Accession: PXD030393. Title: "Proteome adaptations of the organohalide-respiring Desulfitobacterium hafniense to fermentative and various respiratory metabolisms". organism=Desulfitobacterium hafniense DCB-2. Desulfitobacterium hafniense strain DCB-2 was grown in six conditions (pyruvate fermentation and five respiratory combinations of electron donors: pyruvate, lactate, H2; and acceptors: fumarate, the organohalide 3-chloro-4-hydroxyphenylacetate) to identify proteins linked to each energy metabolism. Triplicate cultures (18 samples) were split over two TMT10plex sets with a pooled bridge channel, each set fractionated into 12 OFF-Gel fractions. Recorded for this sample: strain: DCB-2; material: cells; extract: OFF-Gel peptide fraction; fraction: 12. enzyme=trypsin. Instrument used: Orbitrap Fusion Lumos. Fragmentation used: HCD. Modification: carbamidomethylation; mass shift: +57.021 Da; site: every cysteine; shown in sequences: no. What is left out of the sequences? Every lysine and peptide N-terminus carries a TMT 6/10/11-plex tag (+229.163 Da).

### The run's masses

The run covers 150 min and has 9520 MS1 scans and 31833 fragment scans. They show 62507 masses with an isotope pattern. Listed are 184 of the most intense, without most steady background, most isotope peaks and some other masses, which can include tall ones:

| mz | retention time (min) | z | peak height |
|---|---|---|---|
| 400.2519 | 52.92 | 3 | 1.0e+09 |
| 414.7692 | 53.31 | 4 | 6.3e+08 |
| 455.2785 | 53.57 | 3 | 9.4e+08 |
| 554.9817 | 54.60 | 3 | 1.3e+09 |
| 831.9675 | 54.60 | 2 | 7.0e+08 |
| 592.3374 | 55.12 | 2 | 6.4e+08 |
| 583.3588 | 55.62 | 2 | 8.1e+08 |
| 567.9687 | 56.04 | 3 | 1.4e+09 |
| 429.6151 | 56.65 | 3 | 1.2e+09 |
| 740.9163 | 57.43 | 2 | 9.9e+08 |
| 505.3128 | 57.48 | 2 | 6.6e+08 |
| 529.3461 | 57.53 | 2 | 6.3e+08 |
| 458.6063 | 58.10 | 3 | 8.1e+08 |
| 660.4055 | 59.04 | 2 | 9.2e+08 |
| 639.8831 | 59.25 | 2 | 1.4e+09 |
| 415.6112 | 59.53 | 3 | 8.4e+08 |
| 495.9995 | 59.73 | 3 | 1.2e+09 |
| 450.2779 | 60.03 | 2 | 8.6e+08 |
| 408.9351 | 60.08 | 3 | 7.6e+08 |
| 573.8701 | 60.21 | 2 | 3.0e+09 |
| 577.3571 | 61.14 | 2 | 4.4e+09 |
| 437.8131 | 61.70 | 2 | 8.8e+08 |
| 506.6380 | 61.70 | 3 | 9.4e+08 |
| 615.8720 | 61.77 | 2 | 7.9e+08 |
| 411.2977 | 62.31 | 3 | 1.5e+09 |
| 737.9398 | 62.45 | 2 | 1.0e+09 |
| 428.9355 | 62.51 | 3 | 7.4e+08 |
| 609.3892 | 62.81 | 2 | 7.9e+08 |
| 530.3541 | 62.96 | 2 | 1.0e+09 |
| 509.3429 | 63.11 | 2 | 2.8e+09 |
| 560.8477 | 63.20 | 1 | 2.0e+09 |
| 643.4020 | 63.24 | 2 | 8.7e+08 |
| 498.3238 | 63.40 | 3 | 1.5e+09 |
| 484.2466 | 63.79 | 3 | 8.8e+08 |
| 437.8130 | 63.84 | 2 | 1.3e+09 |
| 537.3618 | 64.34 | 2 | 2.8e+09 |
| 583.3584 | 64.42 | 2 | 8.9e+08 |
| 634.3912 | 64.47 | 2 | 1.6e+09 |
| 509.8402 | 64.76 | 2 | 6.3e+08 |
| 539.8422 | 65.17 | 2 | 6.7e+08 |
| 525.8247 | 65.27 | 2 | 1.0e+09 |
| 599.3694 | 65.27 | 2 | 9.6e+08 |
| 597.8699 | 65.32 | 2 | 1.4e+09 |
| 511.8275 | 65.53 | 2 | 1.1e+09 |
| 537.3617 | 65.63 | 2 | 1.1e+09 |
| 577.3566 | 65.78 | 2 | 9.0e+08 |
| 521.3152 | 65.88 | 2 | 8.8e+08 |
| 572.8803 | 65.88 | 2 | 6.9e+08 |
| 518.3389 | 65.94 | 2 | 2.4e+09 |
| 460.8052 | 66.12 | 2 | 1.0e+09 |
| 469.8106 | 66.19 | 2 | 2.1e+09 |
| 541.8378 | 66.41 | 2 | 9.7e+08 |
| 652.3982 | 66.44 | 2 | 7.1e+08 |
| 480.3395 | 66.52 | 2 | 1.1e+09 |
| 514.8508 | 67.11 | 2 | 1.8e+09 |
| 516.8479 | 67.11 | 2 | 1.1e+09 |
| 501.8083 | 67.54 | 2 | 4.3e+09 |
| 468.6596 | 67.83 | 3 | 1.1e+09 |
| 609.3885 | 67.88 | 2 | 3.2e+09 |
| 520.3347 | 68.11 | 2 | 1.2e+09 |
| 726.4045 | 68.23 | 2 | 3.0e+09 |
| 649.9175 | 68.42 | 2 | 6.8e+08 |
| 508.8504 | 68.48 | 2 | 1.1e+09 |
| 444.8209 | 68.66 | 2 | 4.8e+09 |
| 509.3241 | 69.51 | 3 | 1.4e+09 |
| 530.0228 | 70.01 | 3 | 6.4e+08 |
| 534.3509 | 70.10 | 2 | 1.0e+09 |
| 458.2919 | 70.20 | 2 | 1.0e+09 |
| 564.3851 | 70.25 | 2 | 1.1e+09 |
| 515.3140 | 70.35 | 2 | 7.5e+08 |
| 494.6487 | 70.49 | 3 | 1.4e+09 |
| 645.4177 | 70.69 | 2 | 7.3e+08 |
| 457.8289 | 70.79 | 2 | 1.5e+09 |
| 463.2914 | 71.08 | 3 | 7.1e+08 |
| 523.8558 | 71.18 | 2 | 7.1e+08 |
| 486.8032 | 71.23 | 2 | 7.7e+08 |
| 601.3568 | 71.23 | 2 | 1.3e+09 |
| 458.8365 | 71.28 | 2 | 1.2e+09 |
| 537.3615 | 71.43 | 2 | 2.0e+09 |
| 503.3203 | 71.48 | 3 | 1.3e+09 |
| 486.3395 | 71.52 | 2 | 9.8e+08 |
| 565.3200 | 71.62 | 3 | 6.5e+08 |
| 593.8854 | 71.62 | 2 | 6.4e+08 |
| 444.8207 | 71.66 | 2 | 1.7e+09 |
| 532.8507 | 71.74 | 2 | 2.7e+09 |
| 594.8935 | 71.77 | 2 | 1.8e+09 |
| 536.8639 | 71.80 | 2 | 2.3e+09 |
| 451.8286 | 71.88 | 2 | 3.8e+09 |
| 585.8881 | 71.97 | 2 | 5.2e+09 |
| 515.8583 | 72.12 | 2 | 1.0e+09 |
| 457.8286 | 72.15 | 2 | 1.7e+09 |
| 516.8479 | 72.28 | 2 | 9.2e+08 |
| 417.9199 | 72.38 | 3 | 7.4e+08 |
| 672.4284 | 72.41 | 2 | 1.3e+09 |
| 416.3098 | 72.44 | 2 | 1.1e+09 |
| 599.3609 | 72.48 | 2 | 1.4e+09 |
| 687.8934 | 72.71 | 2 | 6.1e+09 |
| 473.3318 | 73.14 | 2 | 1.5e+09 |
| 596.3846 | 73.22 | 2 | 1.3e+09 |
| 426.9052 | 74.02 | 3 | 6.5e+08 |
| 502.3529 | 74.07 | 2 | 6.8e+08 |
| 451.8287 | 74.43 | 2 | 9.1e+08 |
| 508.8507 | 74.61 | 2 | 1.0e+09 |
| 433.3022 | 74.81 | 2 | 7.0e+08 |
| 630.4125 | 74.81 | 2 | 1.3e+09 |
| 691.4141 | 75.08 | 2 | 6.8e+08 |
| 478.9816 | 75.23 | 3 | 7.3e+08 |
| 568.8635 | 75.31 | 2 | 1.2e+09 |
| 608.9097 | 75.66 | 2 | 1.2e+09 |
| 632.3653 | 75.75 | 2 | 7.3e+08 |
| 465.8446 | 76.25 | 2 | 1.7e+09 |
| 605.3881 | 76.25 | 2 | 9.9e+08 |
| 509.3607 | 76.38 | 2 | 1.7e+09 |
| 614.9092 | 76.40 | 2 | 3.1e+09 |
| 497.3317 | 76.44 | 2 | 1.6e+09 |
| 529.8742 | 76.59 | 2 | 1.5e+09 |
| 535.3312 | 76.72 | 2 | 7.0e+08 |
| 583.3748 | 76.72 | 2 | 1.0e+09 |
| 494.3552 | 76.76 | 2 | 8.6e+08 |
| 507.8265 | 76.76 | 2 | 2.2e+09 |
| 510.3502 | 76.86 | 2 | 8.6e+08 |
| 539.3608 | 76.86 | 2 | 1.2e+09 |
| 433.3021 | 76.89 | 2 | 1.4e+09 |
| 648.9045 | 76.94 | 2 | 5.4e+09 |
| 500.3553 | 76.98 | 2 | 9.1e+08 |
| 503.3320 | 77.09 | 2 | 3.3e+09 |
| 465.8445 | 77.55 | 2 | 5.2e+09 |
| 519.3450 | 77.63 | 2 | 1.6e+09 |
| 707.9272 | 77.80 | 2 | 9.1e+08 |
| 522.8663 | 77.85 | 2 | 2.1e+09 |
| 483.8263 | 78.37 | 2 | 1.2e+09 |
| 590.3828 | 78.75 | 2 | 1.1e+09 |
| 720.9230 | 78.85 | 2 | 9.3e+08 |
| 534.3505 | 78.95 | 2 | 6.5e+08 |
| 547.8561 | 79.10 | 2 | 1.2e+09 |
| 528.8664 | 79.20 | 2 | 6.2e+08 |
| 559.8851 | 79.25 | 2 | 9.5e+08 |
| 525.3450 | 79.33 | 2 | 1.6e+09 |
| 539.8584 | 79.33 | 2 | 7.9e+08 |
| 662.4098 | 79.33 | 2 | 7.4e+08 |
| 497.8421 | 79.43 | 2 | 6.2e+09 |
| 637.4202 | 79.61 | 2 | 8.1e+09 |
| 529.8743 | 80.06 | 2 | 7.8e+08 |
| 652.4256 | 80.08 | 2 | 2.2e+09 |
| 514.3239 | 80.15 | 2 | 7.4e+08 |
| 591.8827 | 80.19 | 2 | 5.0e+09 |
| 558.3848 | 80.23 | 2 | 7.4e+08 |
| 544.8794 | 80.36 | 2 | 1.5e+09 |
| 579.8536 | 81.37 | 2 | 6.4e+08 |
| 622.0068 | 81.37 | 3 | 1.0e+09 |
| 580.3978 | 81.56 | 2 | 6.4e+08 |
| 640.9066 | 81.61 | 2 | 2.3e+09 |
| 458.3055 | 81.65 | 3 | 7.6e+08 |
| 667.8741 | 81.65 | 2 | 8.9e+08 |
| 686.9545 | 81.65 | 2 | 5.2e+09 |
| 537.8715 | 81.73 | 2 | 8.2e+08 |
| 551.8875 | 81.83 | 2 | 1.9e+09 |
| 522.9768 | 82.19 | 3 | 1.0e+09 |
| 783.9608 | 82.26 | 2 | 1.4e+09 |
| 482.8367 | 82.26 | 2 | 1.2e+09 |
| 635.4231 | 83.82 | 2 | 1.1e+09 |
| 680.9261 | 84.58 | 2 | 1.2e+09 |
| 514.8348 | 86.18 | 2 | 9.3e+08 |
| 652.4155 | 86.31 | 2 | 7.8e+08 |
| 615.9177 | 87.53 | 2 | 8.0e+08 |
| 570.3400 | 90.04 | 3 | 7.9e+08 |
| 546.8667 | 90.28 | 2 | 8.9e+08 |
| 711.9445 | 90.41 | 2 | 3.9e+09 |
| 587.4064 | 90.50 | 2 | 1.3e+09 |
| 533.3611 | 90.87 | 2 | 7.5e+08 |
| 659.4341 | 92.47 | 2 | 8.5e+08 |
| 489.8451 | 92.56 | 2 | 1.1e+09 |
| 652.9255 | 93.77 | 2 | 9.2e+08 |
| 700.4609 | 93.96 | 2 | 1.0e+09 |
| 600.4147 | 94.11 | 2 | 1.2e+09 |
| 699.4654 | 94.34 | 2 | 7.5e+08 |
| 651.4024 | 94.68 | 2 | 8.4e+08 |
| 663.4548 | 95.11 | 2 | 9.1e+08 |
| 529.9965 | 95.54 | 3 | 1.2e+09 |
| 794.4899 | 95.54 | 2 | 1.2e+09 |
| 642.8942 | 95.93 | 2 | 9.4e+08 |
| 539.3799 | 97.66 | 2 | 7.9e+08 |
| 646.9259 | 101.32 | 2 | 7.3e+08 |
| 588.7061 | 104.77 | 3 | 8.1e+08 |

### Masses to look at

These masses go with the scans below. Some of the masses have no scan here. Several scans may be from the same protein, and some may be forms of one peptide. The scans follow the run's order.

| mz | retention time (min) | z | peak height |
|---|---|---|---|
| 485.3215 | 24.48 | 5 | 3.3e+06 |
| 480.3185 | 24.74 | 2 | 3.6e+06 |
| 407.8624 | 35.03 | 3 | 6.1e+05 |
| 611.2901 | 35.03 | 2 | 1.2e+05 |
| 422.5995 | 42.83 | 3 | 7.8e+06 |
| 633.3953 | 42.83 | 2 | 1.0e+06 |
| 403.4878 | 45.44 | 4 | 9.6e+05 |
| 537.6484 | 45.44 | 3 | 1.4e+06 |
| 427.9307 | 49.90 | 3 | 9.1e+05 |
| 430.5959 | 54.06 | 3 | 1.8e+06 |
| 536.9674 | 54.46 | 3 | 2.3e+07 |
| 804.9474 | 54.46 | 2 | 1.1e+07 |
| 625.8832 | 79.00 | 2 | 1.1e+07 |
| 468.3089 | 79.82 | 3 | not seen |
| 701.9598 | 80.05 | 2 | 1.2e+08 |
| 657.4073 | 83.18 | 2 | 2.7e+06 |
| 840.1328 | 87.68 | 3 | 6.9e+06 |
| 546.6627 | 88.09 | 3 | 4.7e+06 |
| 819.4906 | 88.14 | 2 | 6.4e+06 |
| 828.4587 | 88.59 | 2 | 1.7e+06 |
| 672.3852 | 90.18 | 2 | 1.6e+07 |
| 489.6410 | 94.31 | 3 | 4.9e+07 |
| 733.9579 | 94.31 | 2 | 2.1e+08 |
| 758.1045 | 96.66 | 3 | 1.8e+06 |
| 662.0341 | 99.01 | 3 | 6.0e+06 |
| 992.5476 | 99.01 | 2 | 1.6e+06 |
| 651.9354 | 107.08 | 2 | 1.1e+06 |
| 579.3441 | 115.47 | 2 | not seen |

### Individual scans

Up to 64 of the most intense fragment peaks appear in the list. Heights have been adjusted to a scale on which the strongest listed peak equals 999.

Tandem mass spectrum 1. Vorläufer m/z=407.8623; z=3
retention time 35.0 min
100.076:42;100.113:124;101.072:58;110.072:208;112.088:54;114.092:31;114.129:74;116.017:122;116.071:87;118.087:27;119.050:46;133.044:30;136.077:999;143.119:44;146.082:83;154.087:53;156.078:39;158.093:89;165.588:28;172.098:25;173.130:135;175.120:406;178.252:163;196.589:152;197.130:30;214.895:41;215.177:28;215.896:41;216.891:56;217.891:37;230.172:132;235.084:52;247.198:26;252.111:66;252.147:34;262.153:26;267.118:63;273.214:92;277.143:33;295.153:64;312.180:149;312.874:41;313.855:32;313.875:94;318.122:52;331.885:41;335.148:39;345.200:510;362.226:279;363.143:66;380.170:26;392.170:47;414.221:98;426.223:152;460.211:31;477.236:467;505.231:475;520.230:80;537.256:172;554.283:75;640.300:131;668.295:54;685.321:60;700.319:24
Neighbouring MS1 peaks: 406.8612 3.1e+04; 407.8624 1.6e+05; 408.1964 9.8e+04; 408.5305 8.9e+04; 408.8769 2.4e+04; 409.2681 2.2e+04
Hits:
1. DCYQNHR - almost certain, 99%
Annotation:
175.12 y1+
312.18 y2+
426.22 y3+
554.28 y4+
345.20 b1+
505.23 b2+
668.30 b3+
158.09 y1-NH3+
295.15 y2-NH3+
537.26 y4-NH3+
700.32 y5-NH3+
477.24 a2+
640.30 a3+
252.11 internal NH
380.17 internal QNH
101.07 Q immonium
110.07 H immonium
112.09 R-NH3 immonium
133.04 C(cam) immonium
136.08 Y immonium
230.17 whole tag

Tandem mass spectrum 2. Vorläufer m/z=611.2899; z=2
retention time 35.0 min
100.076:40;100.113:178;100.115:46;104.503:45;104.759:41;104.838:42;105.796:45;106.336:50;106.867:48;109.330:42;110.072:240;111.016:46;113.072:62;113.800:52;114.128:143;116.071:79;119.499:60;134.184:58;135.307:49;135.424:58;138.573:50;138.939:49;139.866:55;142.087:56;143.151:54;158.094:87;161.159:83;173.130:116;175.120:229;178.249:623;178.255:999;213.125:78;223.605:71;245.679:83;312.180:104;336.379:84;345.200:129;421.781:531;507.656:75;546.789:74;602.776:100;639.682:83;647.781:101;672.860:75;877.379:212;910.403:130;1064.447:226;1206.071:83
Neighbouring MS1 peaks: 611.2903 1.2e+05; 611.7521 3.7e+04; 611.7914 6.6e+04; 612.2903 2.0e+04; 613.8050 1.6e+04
Same neutral mass as scan 1, at another charge and at about the same time. Shared peaks include scan 1's b1+, y1+ and y2+.
Hits:
1. DCYQNHR - more likely than not, 80%
2. another sequence or form - less likely, 20%
Annotation:
175.12 y1+
312.18 y2+
877.38 y6+
345.20 b1+
910.40 b5+
158.09 y1-NH3+
602.78 p-NH3++
110.07 H immonium

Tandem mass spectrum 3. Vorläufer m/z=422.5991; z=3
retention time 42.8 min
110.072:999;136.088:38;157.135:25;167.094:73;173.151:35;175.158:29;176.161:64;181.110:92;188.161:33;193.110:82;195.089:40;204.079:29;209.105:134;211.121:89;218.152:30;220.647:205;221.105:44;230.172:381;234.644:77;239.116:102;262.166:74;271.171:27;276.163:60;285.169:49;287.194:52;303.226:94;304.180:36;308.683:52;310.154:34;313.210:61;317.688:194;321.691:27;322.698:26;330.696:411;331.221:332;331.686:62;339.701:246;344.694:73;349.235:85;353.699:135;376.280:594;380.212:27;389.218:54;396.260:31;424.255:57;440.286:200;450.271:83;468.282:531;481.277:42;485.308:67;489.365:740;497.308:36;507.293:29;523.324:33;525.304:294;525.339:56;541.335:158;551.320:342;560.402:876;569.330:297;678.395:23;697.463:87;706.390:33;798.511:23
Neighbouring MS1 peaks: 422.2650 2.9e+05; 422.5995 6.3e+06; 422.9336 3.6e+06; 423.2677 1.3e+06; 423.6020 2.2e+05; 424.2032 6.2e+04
Hits:
1. THTHALK - almost certain, 99%
Annotation:
376.28 y1+
489.37 y2+
560.40 y3+
697.46 y4+
349.24 y4++
798.51 y5+
331.22 b1+
468.28 b2+
234.64 b2++
569.33 b3+
285.17 b3++
706.39 b4+
353.70 b4++
389.22 b5++
450.27 b2-H2O+
551.32 b3-H2O+
276.16 b3-H2O++
344.69 b4-H2O++
380.21 b5-H2O++
303.23 a1+
440.29 a2+
541.34 a3+
678.40 a4+
181.11 internal HA-CO
209.11 internal HA
211.12 internal HT-CO
221.11 internal HT-H2O
239.12 internal HT
310.15 internal THA
110.07 H immonium
230.17 whole tag

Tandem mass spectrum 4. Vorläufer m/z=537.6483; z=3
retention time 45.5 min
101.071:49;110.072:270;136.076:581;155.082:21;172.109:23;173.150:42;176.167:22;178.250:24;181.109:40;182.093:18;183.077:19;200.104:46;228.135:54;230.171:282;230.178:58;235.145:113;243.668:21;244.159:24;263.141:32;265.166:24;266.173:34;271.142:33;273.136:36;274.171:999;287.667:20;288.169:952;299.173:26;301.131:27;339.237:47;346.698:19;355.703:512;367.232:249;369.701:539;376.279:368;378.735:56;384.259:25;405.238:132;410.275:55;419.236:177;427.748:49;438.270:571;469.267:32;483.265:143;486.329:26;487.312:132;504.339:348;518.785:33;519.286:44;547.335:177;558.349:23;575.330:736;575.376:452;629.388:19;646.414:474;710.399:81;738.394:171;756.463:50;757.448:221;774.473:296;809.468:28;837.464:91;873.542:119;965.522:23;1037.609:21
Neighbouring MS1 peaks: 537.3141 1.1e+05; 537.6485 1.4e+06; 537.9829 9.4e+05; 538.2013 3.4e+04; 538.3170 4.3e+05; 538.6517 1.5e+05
Hits:
1. HAHYVQAAQK - almost certain, 99%
Annotation:
376.28 y1+
504.34 y2+
575.38 y3+
646.41 y4+
774.47 y5+
873.54 y6+
367.23 b1+
438.27 b2+
575.33 b3+
288.17 b3++
738.39 b4+
369.70 b4++
837.46 b5+
419.24 b5++
965.52 b6+
483.27 b6++
518.79 b7++
486.33 y2-H2O+
487.31 y2-NH3+
244.16 y2-NH3++
558.35 y3-NH3+
629.39 y4-NH3+
757.45 y5-NH3+
339.24 a1+
410.28 a2+
547.34 a3+
710.40 a4+
809.47 a5+
172.11 internal QA-CO
200.10 internal QA
228.14 internal VQ
235.15 internal YV-CO
263.14 internal YV
271.14 internal QAA
273.14 internal HY-CO
299.17 internal VQA
301.13 internal HY
101.07 Q immonium
110.07 H immonium
136.08 Y immonium
230.17 whole tag

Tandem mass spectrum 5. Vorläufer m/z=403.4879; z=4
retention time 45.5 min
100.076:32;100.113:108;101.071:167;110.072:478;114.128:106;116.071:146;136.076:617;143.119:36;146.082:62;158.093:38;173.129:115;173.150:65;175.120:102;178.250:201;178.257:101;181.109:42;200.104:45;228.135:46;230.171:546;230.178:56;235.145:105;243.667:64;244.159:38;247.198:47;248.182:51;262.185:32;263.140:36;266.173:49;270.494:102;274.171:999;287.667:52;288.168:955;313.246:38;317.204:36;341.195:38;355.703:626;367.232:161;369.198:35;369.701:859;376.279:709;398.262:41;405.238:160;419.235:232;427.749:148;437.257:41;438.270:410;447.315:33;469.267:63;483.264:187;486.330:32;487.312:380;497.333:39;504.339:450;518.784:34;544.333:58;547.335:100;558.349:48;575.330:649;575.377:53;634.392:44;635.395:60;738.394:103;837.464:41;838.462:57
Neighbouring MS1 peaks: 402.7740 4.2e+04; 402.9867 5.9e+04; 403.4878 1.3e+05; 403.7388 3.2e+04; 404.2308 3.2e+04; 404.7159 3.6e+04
Same neutral mass as scan 4, in a different charge state and at about the same time. Recurring here: scan 4's b4++, b5+, b5++, b6++, b7++, y1+, y2+ and y3+.
Hits:
1. HAHYVQAAQK - almost certain, 99%
Annotation:
376.28 y1+
504.34 y2+
575.38 y3+
367.23 b1+
438.27 b2+
575.33 b3+
288.17 b3++
738.39 b4+
369.70 b4++
837.46 b5+
419.24 b5++
483.26 b6++
518.78 b7++
486.33 y2-H2O+
487.31 y2-NH3+
244.16 y2-NH3++
558.35 y3-NH3+
547.34 a3+
200.10 internal QA
228.14 internal VQ
235.15 internal YV-CO
263.14 internal YV
101.07 Q immonium
110.07 H immonium
136.08 Y immonium
230.17 whole tag

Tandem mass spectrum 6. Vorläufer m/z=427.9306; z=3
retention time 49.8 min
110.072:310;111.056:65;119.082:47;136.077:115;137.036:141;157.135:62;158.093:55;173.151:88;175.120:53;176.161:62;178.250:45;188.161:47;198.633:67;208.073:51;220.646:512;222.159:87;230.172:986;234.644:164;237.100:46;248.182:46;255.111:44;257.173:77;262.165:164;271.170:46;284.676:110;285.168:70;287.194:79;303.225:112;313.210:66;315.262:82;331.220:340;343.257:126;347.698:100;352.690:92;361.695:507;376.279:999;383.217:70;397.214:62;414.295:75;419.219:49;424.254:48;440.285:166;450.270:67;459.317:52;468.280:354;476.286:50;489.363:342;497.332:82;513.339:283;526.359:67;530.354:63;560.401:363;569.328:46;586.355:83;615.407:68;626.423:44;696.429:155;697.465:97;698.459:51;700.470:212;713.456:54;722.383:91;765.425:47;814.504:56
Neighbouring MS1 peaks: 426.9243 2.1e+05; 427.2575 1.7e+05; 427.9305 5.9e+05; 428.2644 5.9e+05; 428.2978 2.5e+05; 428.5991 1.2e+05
Relative to scan 3, the neutral mass is about 15.99 Da heavier. The peaks in common include scan 3's b1+, b2+, b2++, b3+, b3++, y1+, y2+ and y3+. Moved by the same mass, divided by the ion's charge: that scan's b4+ to 722.38, b4++ to 361.70, b5++ to 397.21, y4+ to 713.46, y5+ to 814.50.
Hits:
1. THTH[Oxidation]ALK - highly likely, 90%
Annotation:
376.28 y1+
489.36 y2+
560.40 y3+
713.46 y4+
814.50 y5+
476.29 y6++
331.22 b1+
468.28 b2+
234.64 b2++
569.33 b3+
285.17 b3++
722.38 b4+
361.70 b4++
397.21 b5++
696.43 y4-NH3+
450.27 b2-H2O+
352.69 b4-H2O++
303.23 a1+
440.29 a2+
237.10 internal TH[Oxidation]-H2O
255.11 internal TH[Oxidation]
110.07 H immonium
230.17 whole tag

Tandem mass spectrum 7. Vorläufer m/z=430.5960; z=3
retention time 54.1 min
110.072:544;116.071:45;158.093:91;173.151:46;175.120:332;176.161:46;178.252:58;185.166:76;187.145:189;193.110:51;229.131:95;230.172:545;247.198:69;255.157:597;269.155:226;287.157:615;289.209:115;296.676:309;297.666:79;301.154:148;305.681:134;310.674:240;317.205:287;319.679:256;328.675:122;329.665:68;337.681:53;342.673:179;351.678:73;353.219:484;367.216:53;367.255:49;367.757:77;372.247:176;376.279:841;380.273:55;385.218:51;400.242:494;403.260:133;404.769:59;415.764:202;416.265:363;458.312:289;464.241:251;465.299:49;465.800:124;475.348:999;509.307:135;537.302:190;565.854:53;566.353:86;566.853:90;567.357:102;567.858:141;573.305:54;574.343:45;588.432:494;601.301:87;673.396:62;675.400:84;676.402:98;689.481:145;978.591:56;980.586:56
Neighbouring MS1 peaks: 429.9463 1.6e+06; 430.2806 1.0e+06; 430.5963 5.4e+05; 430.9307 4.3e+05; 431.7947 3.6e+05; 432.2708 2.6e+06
Hits:
1. SM[Oxidation]HTLVK - almost certain, 99%
Annotation:
376.28 y1+
475.35 y2+
588.43 y3+
689.48 y4+
317.21 b1+
464.24 b2+
601.30 b3+
301.15 b3++
351.68 b4++
404.77 y5-H2O++
400.24 b2-CH4SO+
537.30 b3-CH4SO+
342.67 b4-H2O++
289.21 a1+
573.31 a3+
110.07 H immonium
230.17 whole tag

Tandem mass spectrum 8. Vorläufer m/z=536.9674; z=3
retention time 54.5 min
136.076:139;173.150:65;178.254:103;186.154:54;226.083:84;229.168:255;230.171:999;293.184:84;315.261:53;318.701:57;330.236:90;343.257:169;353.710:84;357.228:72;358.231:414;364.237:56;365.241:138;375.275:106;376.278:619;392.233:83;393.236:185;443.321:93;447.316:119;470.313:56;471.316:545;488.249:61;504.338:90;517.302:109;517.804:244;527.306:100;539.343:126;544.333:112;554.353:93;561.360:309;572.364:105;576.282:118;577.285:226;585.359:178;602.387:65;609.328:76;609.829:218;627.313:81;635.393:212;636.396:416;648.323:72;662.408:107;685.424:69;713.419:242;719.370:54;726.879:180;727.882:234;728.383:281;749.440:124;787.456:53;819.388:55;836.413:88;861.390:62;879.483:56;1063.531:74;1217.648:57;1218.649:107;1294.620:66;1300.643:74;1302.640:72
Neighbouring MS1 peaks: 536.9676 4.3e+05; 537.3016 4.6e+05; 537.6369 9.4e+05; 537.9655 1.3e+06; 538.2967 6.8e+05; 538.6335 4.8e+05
Hits:
1. LQNQM[Oxidation]STGQK - almost certain, 99%
Annotation:
376.28 y1+
504.34 y2+
561.36 y3+
662.41 y4+
749.44 y5+
343.26 b1+
471.32 b2+
585.36 b3+
713.42 b4+
544.33 y3-NH3+
315.26 a1+
443.32 a2+
685.42 a4+
230.17 whole tag

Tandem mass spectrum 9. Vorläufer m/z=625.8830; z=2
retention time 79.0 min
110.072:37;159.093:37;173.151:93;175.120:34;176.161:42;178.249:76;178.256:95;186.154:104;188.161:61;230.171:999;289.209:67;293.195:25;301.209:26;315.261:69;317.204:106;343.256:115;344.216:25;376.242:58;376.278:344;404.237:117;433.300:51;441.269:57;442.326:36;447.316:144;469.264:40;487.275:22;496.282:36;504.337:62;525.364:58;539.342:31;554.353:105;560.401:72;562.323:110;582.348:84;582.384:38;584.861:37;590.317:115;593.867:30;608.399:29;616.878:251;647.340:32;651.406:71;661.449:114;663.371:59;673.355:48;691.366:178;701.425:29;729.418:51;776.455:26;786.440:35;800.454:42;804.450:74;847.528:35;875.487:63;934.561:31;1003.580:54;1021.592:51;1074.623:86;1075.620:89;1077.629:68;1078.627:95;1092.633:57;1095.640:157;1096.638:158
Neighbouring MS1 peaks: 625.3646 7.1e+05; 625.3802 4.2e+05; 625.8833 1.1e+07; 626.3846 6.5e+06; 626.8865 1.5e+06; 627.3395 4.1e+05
Hits:
1. SSWTIAK - almost certain, 99%
Annotation:
376.28 y1+
447.32 y2+
560.40 y3+
661.45 y4+
847.53 y5+
934.56 y6+
317.20 b1+
404.24 b2+
590.32 b3+
691.37 b4+
804.45 b5+
875.49 b6+
673.36 b4-H2O+
786.44 b5-H2O+
289.21 a1+
376.24 a2+
562.32 a3+
663.37 a4+
776.46 a5+
616.88 p-H2O++
159.09 W immonium
230.17 whole tag

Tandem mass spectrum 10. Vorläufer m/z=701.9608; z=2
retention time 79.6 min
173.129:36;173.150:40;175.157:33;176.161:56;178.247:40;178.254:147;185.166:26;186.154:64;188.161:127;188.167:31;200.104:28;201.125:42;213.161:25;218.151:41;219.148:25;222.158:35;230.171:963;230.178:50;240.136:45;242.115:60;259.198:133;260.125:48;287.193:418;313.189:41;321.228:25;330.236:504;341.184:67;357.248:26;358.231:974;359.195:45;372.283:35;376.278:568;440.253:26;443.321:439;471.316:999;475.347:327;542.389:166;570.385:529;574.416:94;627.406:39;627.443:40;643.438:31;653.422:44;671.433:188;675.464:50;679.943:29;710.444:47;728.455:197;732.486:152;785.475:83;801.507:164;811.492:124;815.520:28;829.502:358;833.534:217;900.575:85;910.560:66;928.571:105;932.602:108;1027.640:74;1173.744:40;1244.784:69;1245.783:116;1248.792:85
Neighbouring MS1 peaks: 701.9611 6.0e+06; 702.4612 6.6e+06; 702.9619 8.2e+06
Hits:
1. GALVTGTVVK - almost certain, 99%
Annotation:
376.28 y1+
475.35 y2+
574.42 y3+
675.46 y4+
732.49 y5+
833.53 y6+
932.60 y7+
287.19 b1+
358.23 b2+
471.32 b3+
570.39 b4+
671.43 b5+
728.46 b6+
829.50 b7+
928.57 b8+
1027.64 b9+
815.52 y6-H2O+
653.42 b5-H2O+
710.44 b6-H2O+
811.49 b7-H2O+
910.56 b8-H2O+
259.20 a1+
330.24 a2+
443.32 a3+
542.39 a4+
643.44 a5+
801.51 a7+
900.58 a8+
173.13 internal VT-CO
185.17 internal LV-CO
201.13 internal VT
213.16 internal LV
242.12 internal TGT-H2O
260.13 internal TGT
359.20 internal VTGT
230.17 whole tag

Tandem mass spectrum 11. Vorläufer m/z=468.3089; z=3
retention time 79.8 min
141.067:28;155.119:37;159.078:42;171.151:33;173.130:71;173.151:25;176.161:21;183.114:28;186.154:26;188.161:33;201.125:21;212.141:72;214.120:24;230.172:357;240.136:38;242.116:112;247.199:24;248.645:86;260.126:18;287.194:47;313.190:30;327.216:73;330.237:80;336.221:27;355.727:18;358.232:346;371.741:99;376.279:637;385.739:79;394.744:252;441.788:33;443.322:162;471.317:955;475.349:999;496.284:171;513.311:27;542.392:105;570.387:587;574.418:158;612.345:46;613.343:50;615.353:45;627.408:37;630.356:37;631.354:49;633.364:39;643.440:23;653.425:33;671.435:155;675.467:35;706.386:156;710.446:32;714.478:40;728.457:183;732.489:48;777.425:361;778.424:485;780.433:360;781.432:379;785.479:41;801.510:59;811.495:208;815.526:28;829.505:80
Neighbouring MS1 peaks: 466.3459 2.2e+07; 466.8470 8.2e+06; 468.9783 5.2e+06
The same neutral mass as scan 10, at another charge and at about the same time. Recurring here: that scan's b5+, b6+, b7+, y1+, y2+, y3+, y4+ and y5+.
Hits:
1. GALVTGTVVK - almost certain, 99%
Annotation:
376.28 y1+
475.35 y2+
574.42 y3+
675.47 y4+
732.49 y5+
287.19 b1+
358.23 b2+
471.32 b3+
570.39 b4+
671.44 b5+
728.46 b6+
829.51 b7+
714.48 y5-H2O+
815.53 y6-H2O+
653.43 b5-H2O+
710.45 b6-H2O+
811.50 b7-H2O+
330.24 a2+
443.32 a3+
542.39 a4+
643.44 a5+
801.51 a7+
141.07 internal TG-H2O
159.08 internal TG
173.13 internal VT-CO
183.11 internal VT-H2O
201.13 internal VT
242.12 internal TGT-H2O
260.13 internal TGT
230.17 whole tag

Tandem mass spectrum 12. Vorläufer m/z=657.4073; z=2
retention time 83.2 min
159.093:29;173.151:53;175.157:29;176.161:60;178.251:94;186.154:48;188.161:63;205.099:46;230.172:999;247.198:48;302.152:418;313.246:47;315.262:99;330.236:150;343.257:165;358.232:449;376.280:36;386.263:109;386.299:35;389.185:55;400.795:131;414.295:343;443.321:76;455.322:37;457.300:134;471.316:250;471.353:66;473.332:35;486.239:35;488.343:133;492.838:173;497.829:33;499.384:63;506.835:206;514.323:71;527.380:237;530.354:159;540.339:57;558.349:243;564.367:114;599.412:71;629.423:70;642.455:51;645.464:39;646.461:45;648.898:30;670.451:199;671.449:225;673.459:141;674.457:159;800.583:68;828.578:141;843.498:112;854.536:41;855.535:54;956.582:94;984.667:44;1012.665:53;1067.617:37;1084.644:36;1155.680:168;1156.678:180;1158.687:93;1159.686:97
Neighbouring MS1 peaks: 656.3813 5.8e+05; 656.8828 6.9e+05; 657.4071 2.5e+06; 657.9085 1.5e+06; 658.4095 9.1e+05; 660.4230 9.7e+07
Hits:
1. QLKPSPW - almost certain, 98%
Annotation:
205.10 y1+
302.15 y2+
389.19 y3+
486.24 y4+
843.50 y5+
956.58 y6+
358.23 b1+
471.32 b2+
828.58 b3+
1012.67 b5+
506.84 b5++
497.83 b5-H2O++
330.24 a1+
443.32 a2+
800.58 a3+
984.67 a5+
648.90 p-NH3++
159.09 W immonium
230.17 whole tag

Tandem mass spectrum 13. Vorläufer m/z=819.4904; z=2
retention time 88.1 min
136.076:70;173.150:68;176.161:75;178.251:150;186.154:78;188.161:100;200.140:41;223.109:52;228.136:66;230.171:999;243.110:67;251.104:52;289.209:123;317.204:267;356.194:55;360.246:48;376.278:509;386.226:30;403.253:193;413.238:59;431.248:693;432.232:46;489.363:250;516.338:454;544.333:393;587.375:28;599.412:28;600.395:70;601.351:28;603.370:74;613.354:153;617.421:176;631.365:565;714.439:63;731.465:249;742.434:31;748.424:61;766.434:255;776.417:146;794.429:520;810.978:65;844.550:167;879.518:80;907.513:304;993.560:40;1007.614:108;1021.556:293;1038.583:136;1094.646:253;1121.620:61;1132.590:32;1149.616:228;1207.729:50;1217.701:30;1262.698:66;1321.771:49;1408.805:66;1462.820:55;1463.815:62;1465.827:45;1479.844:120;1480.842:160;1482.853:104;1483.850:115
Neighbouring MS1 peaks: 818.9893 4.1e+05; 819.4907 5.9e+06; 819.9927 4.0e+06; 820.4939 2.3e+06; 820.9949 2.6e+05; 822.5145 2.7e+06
Hits:
1. SNISYLNQLK - almost certain, 99%
Annotation:
376.28 y1+
489.36 y2+
617.42 y3+
731.47 y4+
844.55 y5+
1007.61 y6+
1094.65 y7+
1207.73 y8+
1321.77 y9+
317.20 b1+
431.25 b2+
544.33 b3+
631.37 b4+
794.43 b5+
907.51 b6+
1021.56 b7+
1149.62 b8+
1262.70 b9+
599.41 y3-H2O+
600.40 y3-NH3+
714.44 y4-NH3+
413.24 b2-H2O+
613.35 b4-H2O+
776.42 b5-H2O+
1132.59 b8-NH3+
289.21 a1+
403.25 a2+
516.34 a3+
603.37 a4+
766.43 a5+
879.52 a6+
993.56 a7+
1121.62 a8+
810.98 p-NH3++
200.14 internal NI-CO
223.11 internal SY-CO
228.14 internal NI
243.11 internal NQ
251.10 internal SY
356.19 internal LNQ
136.08 Y immonium
230.17 whole tag

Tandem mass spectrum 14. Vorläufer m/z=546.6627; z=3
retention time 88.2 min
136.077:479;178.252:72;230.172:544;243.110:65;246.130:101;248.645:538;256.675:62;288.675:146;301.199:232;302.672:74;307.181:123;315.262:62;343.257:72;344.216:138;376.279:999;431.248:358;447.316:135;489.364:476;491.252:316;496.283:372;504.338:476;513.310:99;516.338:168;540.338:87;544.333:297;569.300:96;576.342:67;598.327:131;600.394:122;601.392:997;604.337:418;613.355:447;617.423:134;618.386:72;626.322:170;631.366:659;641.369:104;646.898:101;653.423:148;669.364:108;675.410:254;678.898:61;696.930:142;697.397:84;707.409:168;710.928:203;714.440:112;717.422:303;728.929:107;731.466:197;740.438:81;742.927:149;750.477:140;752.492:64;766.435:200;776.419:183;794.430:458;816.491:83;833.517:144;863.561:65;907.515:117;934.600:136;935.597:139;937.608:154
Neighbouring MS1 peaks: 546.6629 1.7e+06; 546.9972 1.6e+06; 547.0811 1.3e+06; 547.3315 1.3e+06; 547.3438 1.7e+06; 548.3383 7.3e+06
Same neutral mass as scan 13, at another charge and at about the same time. The peaks in common include scan 13's b3+, b4+, b5+, b6+, y1+, y2+, y3+ and y4+.
Hits:
1. SNISYLNQLK - almost certain, 99%
Annotation:
376.28 y1+
489.36 y2+
617.42 y3+
731.47 y4+
431.25 b2+
544.33 b3+
631.37 b4+
794.43 b5+
907.52 b6+
600.39 y3-NH3+
714.44 y4-NH3+
613.36 b4-H2O+
776.42 b5-H2O+
516.34 a3+
766.44 a5+
136.08 Y immonium
230.17 whole tag

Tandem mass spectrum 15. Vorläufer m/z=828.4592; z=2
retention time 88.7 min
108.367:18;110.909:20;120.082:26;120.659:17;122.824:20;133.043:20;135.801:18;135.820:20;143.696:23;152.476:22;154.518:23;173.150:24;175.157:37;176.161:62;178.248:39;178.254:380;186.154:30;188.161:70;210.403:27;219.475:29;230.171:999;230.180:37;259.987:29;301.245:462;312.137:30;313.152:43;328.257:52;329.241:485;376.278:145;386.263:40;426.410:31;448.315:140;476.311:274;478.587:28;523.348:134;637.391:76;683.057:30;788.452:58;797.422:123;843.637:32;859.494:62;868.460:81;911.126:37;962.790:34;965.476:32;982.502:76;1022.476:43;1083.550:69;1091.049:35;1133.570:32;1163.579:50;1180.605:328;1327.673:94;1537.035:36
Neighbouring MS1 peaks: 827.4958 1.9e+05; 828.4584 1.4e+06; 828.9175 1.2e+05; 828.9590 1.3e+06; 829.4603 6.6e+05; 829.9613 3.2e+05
Hits:
1. VFPTNACNFK - almost certain, 99%
Annotation:
376.28 y1+
523.35 y2+
637.39 y3+
797.42 y4+
868.46 y5+
982.50 y6+
1083.55 y7+
1180.61 y8+
1327.67 y9+
329.24 b1+
476.31 b2+
788.45 b5+
859.49 b6+
1133.57 b8+
965.48 y6-NH3+
1163.58 y8-NH3+
301.25 a1+
448.32 a2+
313.15 internal PTN
120.08 F immonium
133.04 C(cam) immonium
230.17 whole tag

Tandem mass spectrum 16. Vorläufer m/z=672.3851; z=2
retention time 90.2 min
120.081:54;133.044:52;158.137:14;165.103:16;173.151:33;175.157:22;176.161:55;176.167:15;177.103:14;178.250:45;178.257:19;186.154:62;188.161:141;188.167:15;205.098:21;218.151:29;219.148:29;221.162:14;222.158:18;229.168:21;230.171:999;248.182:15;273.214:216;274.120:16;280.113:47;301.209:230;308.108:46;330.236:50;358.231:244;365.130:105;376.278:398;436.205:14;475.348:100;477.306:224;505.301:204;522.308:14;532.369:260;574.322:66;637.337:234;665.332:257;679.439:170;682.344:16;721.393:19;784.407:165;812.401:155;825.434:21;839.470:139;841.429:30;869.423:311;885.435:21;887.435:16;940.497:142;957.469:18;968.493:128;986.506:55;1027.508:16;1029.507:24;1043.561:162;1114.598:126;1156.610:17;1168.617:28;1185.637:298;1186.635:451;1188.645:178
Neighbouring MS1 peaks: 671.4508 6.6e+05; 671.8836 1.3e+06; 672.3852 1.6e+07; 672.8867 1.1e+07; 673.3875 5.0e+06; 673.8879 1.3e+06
Hits:
1. AGFCFGVK - almost certain, 99%
Annotation:
376.28 y1+
475.35 y2+
532.37 y3+
679.44 y4+
839.47 y5+
1043.56 y7+
301.21 b1+
358.23 b2+
505.30 b3+
665.33 b4+
812.40 b5+
869.42 b6+
968.49 b7+
273.21 a1+
330.24 a2+
477.31 a3+
637.34 a4+
784.41 a5+
841.43 a6+
940.50 a7+
177.10 internal GF-CO
205.10 internal GF
280.11 internal FC-CO
308.11 internal FC
365.13 internal GFC
120.08 F immonium
133.04 C(cam) immonium
230.17 whole tag

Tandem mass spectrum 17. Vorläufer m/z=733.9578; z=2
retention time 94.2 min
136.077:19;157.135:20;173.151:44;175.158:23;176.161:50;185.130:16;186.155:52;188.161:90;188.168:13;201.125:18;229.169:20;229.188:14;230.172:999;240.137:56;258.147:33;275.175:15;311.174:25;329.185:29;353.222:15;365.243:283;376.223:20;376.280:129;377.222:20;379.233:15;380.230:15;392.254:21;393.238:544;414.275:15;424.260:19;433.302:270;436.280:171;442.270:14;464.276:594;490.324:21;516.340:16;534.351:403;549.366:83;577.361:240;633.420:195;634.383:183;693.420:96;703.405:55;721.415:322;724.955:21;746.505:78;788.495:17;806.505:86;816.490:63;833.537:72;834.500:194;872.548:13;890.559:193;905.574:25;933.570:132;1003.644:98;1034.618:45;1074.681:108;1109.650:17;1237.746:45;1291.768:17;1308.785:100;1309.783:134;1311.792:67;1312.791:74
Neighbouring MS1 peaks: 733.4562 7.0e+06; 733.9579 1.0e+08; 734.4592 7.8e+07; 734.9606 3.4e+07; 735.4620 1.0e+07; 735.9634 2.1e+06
Hits:
1. YALGSLVTGK - almost certain, 99%
Annotation:
376.28 y1+
433.30 y2+
534.35 y3+
633.42 y4+
746.51 y5+
833.54 y6+
890.56 y7+
1003.64 y8+
1074.68 y9+
393.24 b1+
464.28 b2+
577.36 b3+
634.38 b4+
721.42 b5+
834.50 b6+
933.57 b7+
1034.62 b8+
516.34 y3-H2O+
872.55 y7-H2O+
703.41 b5-H2O+
816.49 b6-H2O+
365.24 a1+
436.28 a2+
549.37 a3+
693.42 a5+
806.51 a6+
905.57 a7+
724.96 p-H2O++
157.14 internal AL-CO
185.13 internal AL
201.13 internal SL
240.14 internal LGS-H2O
258.15 internal LGS
329.19 internal ALGS
136.08 Y immonium
230.17 whole tag

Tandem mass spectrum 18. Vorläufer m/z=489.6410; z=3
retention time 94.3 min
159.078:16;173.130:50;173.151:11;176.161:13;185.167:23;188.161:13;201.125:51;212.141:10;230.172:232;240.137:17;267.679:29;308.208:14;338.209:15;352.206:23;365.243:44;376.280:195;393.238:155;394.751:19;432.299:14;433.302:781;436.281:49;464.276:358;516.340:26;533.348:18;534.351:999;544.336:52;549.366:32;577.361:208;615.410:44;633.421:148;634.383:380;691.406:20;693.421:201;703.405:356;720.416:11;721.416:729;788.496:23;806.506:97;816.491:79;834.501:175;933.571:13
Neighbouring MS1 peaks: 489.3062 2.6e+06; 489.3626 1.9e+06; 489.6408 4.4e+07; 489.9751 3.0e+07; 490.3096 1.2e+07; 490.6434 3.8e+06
Same neutral mass as scan 17, in a different charge state and at about the same time. Recurring here: that scan's b4+, b5+, b6+, b7+, y1+, y2+, y3+ and y4+.
Hits:
1. YALGSLVTGK - almost certain, 99%
Annotation:
376.28 y1+
433.30 y2+
534.35 y3+
267.68 y3++
633.42 y4+
393.24 b1+
464.28 b2+
577.36 b3+
634.38 b4+
721.42 b5+
834.50 b6+
933.57 b7+
516.34 y3-H2O+
615.41 y4-H2O+
308.21 y4-H2O++
703.41 b5-H2O+
816.49 b6-H2O+
365.24 a1+
436.28 a2+
549.37 a3+
693.42 a5+
806.51 a6+
159.08 internal TG
173.13 internal SL-CO
201.13 internal SL
230.17 whole tag

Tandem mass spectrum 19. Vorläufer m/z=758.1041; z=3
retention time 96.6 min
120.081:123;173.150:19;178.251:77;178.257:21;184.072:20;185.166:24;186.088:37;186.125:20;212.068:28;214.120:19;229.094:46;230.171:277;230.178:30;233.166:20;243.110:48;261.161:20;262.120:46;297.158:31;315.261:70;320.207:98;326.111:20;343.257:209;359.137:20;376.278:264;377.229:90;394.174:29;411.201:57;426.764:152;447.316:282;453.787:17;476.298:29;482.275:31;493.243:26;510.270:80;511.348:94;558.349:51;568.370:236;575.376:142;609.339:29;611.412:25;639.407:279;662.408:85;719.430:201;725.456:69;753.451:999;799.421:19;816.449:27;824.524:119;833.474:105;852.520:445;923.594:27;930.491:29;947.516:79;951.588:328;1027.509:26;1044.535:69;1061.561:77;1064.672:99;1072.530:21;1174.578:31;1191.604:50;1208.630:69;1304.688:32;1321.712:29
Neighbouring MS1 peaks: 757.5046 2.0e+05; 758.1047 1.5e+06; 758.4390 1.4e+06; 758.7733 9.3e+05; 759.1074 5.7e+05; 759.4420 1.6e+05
Hits:
1. LPAGANVVIFNNNGSQAK - almost certain, 99%
Annotation:
376.28 y1+
447.32 y2+
575.38 y3+
662.41 y4+
719.43 y5+
833.47 y6+
947.52 y7+
1061.56 y8+
1208.63 y9+
1321.71 y10+
343.26 b1+
511.35 b3+
568.37 b4+
639.41 b5+
753.45 b6+
852.52 b7+
951.59 b8+
1064.67 b9+
558.35 y3-NH3+
816.45 y6-NH3+
930.49 y7-NH3+
1044.54 y8-NH3+
1191.60 y9-NH3+
1304.69 y10-NH3+
315.26 a1+
611.41 a5+
725.46 a6+
824.52 a7+
923.59 a8+
186.09 internal AN
186.13 internal NV-CO
214.12 internal NV
229.09 internal NN
233.17 internal IF-CO
243.11 internal GAN
261.16 internal IF
262.12 internal FN
297.16 internal PAGA
411.20 internal PAGAN
510.27 internal PAGANV
120.08 F immonium
230.17 whole tag

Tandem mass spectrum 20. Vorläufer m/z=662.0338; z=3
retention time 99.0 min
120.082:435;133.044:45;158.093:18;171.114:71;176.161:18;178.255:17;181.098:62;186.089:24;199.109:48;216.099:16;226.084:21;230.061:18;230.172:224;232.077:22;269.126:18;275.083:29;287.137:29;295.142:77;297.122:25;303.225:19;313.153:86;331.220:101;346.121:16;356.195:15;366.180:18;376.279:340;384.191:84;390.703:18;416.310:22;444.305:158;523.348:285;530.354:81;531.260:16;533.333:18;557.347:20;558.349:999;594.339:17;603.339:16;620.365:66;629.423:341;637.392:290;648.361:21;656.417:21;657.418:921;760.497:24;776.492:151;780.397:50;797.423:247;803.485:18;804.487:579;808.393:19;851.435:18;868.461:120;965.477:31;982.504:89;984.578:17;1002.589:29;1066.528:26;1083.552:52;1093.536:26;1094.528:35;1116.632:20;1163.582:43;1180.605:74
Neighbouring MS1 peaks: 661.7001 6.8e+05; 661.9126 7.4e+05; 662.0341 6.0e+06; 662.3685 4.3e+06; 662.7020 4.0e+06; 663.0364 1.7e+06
Relative to scan 15, the neutral mass is about 328.18 Da heavier. Shared peaks include scan 15's y1+, y2+, y3+, y4+, y5+, y6+, y7+ and y8+. Moved by the same mass: that scan's b1+ to 657.42 (b4+ here), b2+ to 804.49 (b5+ here), b5+ to 1116.63 (b8+ here).
Hits:
1. TLNVFPTNACNFK - almost certain, 99%
Annotation:
376.28 y1+
523.35 y2+
637.39 y3+
797.42 y4+
868.46 y5+
982.50 y6+
1083.55 y7+
1180.61 y8+
331.22 b1+
444.31 b2+
558.35 b3+
657.42 b4+
804.49 b5+
1002.59 b7+
1116.63 b8+
620.37 y3-NH3+
780.40 y4-NH3+
390.70 y4-NH3++
851.44 y5-NH3+
965.48 y6-NH3+
1066.53 y7-NH3+
1163.58 y8-NH3+
984.58 b7-H2O+
303.23 a1+
416.31 a2+
530.35 a3+
629.42 a4+
776.49 a5+
158.09 internal NA-CO
171.11 internal PT-CO
181.10 internal PT-H2O
186.09 internal NA
199.11 internal PT
216.10 internal TN
232.08 internal AC
269.13 internal TNA-H2O
275.08 internal CN
287.14 internal TNA
295.14 internal PTN-H2O
313.15 internal PTN
346.12 internal NAC
384.19 internal PTNA
120.08 F immonium
133.04 C(cam) immonium
230.17 whole tag

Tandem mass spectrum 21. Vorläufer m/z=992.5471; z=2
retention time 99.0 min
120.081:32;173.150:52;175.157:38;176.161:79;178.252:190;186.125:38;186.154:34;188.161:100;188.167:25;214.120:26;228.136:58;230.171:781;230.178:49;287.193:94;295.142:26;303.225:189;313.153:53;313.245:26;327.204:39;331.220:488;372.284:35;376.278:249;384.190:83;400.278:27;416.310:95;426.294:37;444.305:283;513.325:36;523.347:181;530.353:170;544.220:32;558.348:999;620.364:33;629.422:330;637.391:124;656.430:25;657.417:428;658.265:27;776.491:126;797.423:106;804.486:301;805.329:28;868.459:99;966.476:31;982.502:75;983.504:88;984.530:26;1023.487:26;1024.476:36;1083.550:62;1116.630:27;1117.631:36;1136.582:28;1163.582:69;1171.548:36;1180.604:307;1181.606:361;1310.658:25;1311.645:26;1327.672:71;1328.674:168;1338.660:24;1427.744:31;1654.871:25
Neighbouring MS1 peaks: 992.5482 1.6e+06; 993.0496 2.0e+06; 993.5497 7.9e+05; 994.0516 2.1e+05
Same neutral mass as scan 20, at another charge and at about the same time. Shared peaks include scan 20's y1+, y2+, y3+, y4+, y5+, y6+, y7+ and y8+.
Hits:
1. TLNVFPTNACNFK - almost certain, 99%
Annotation:
376.28 y1+
523.35 y2+
637.39 y3+
797.42 y4+
868.46 y5+
982.50 y6+
1083.55 y7+
1180.60 y8+
1327.67 y9+
331.22 b1+
444.31 b2+
558.35 b3+
657.42 b4+
804.49 b5+
1116.63 b8+
620.36 y3-NH3+
1163.58 y8-NH3+
1310.66 y9-NH3+
426.29 b2-H2O+
303.23 a1+
416.31 a2+
530.35 a3+
629.42 a4+
776.49 a5+
186.13 internal NV-CO
214.12 internal NV
228.14 internal LN
295.14 internal PTN-H2O
313.15 internal PTN
327.20 internal LNV
384.19 internal PTNA
544.22 internal PTNAC
658.27 internal PTNACN
120.08 F immonium
230.17 whole tag
983.50 y6+ isotope
1117.63 b8+ isotope
1181.61 y8+ isotope

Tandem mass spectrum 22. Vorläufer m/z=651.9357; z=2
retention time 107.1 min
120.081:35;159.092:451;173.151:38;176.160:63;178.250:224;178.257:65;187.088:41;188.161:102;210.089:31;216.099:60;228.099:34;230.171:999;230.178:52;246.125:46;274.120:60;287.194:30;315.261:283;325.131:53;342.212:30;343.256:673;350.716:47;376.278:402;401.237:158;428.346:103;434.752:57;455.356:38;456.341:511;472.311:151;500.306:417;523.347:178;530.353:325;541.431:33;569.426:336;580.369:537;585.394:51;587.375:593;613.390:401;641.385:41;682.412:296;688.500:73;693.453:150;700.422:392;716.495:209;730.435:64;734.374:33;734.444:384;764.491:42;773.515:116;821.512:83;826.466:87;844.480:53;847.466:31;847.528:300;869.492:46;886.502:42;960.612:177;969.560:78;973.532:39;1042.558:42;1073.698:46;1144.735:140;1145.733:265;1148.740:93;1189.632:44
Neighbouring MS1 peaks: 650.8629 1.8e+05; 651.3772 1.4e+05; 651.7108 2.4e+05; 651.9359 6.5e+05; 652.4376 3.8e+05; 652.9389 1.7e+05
Hits:
1. LILFGPGK - less likely, 35%
2. LLIFGPGK - less likely, 30%
3. LIIFGPGK - less likely, 30%
Mass alone cannot separate the I and L versions.
Annotation, taking the likeliest candidate:
376.28 y1+
530.35 y3+
587.38 y4+
734.44 y5+
847.53 y6+
960.61 y7+
343.26 b1+
456.34 b2+
569.43 b3+
716.50 b4+
773.52 b5+
315.26 a1+
428.35 a2+
541.43 a3+
688.50 a4+
120.08 F immonium
230.17 whole tag

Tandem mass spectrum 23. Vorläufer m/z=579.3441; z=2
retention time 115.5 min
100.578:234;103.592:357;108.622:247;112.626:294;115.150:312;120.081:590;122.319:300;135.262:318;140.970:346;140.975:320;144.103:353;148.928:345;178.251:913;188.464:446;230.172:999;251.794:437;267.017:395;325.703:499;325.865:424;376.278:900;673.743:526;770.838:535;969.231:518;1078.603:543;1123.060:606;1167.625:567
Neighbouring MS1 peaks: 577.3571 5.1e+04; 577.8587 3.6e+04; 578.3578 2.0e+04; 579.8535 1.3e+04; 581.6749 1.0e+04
Hits: unknown

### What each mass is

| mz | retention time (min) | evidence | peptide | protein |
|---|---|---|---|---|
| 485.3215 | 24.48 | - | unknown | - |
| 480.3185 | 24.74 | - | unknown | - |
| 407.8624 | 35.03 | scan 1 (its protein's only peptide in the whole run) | DCYQNHR | Uncharacterized protein (B8FYZ6) (rests on one peptide) |
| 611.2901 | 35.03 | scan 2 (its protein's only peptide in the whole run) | DCYQNHR (uncertain) | Uncharacterized protein (B8FYZ6), if the peptide is right (rests on one peptide) |
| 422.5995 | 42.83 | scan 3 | THTHALK | ispH |
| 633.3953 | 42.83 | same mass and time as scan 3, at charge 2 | THTHALK | ispH |
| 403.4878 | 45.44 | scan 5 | HAHYVQAAQK | Binding-protein-dependent transport systems inner membrane component (B8G212) |
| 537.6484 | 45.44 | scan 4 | HAHYVQAAQK | Binding-protein-dependent transport systems inner membrane component (B8G212) |
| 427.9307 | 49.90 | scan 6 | THTH[Oxidation]ALK | ispH |
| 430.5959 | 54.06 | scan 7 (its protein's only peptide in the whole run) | SM[Oxidation]HTLVK | histidine kinase (B8FS96) (rests on one peptide) |
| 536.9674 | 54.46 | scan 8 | LQNQM[Oxidation]STGQK | Flagellar hook-associated protein 3 (B8FTV9) |
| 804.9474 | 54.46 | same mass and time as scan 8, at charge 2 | LQNQM[Oxidation]STGQK | Flagellar hook-associated protein 3 (B8FTV9) |
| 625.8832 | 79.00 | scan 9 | SSWTIAK | Binding-protein-dependent transport systems inner membrane component (B8G212) |
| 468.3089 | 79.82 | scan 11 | GALVTGTVVK | ispH |
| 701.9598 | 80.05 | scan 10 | GALVTGTVVK | ispH |
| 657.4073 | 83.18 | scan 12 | QLKPSPW | ispH |
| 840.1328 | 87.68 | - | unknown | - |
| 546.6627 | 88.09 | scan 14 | SNISYLNQLK | Flagellar hook-associated protein 3 (B8FTV9) |
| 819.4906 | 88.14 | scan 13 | SNISYLNQLK | Flagellar hook-associated protein 3 (B8FTV9) |
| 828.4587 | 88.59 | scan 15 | VFPTNACNFK | Radical SAM domain protein (B8FTT8) |
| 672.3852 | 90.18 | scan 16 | AGFCFGVK | ispH |
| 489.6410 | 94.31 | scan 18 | YALGSLVTGK | ispH |
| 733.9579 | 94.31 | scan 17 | YALGSLVTGK | ispH |
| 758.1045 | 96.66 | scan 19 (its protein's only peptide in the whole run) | LPAGANVVIFNNNGSQAK | Methyl-accepting chemotaxis sensory transducer (B8FZV8) (rests on one peptide) |
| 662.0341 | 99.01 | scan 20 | TLNVFPTNACNFK | Radical SAM domain protein (B8FTT8) |
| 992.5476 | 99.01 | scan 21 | TLNVFPTNACNFK | Radical SAM domain protein (B8FTT8) |
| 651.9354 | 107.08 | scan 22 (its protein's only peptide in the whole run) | LILFGPGK (I or L uncertain) | tatA (rests on one peptide) |
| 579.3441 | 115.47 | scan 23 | unknown | - |

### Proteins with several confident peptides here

- Scans 3, 6, 10, 11, 12, 16, 17 and 18: 5 peptides of 4-hydroxy-3-methylbut-2-enyl diphosphate reductase (ispH, B8G2Q3). These scans cover residues 9-16, 175-181, 298-307, 540-546 and 553-562 of its 661 residues.
- Scans 4, 5 and 9: 2 peptides of Binding-protein-dependent transport systems inner membrane component (Dhaf_1273, B8G212). These scans cover residues 173-182 and 186-192 of its 286 residues.
- Scans 8, 13 and 14: 2 peptides of Flagellar hook-associated protein 3 (Dhaf_4194, B8FTV9). These scans cover residues 26-35 and 54-63 of its 327 residues.
- Scans 15, 20 and 21: 2 peptides of Radical SAM domain protein (Dhaf_4172, B8FTT8). These scans cover residues 27-39 of its 338 residues.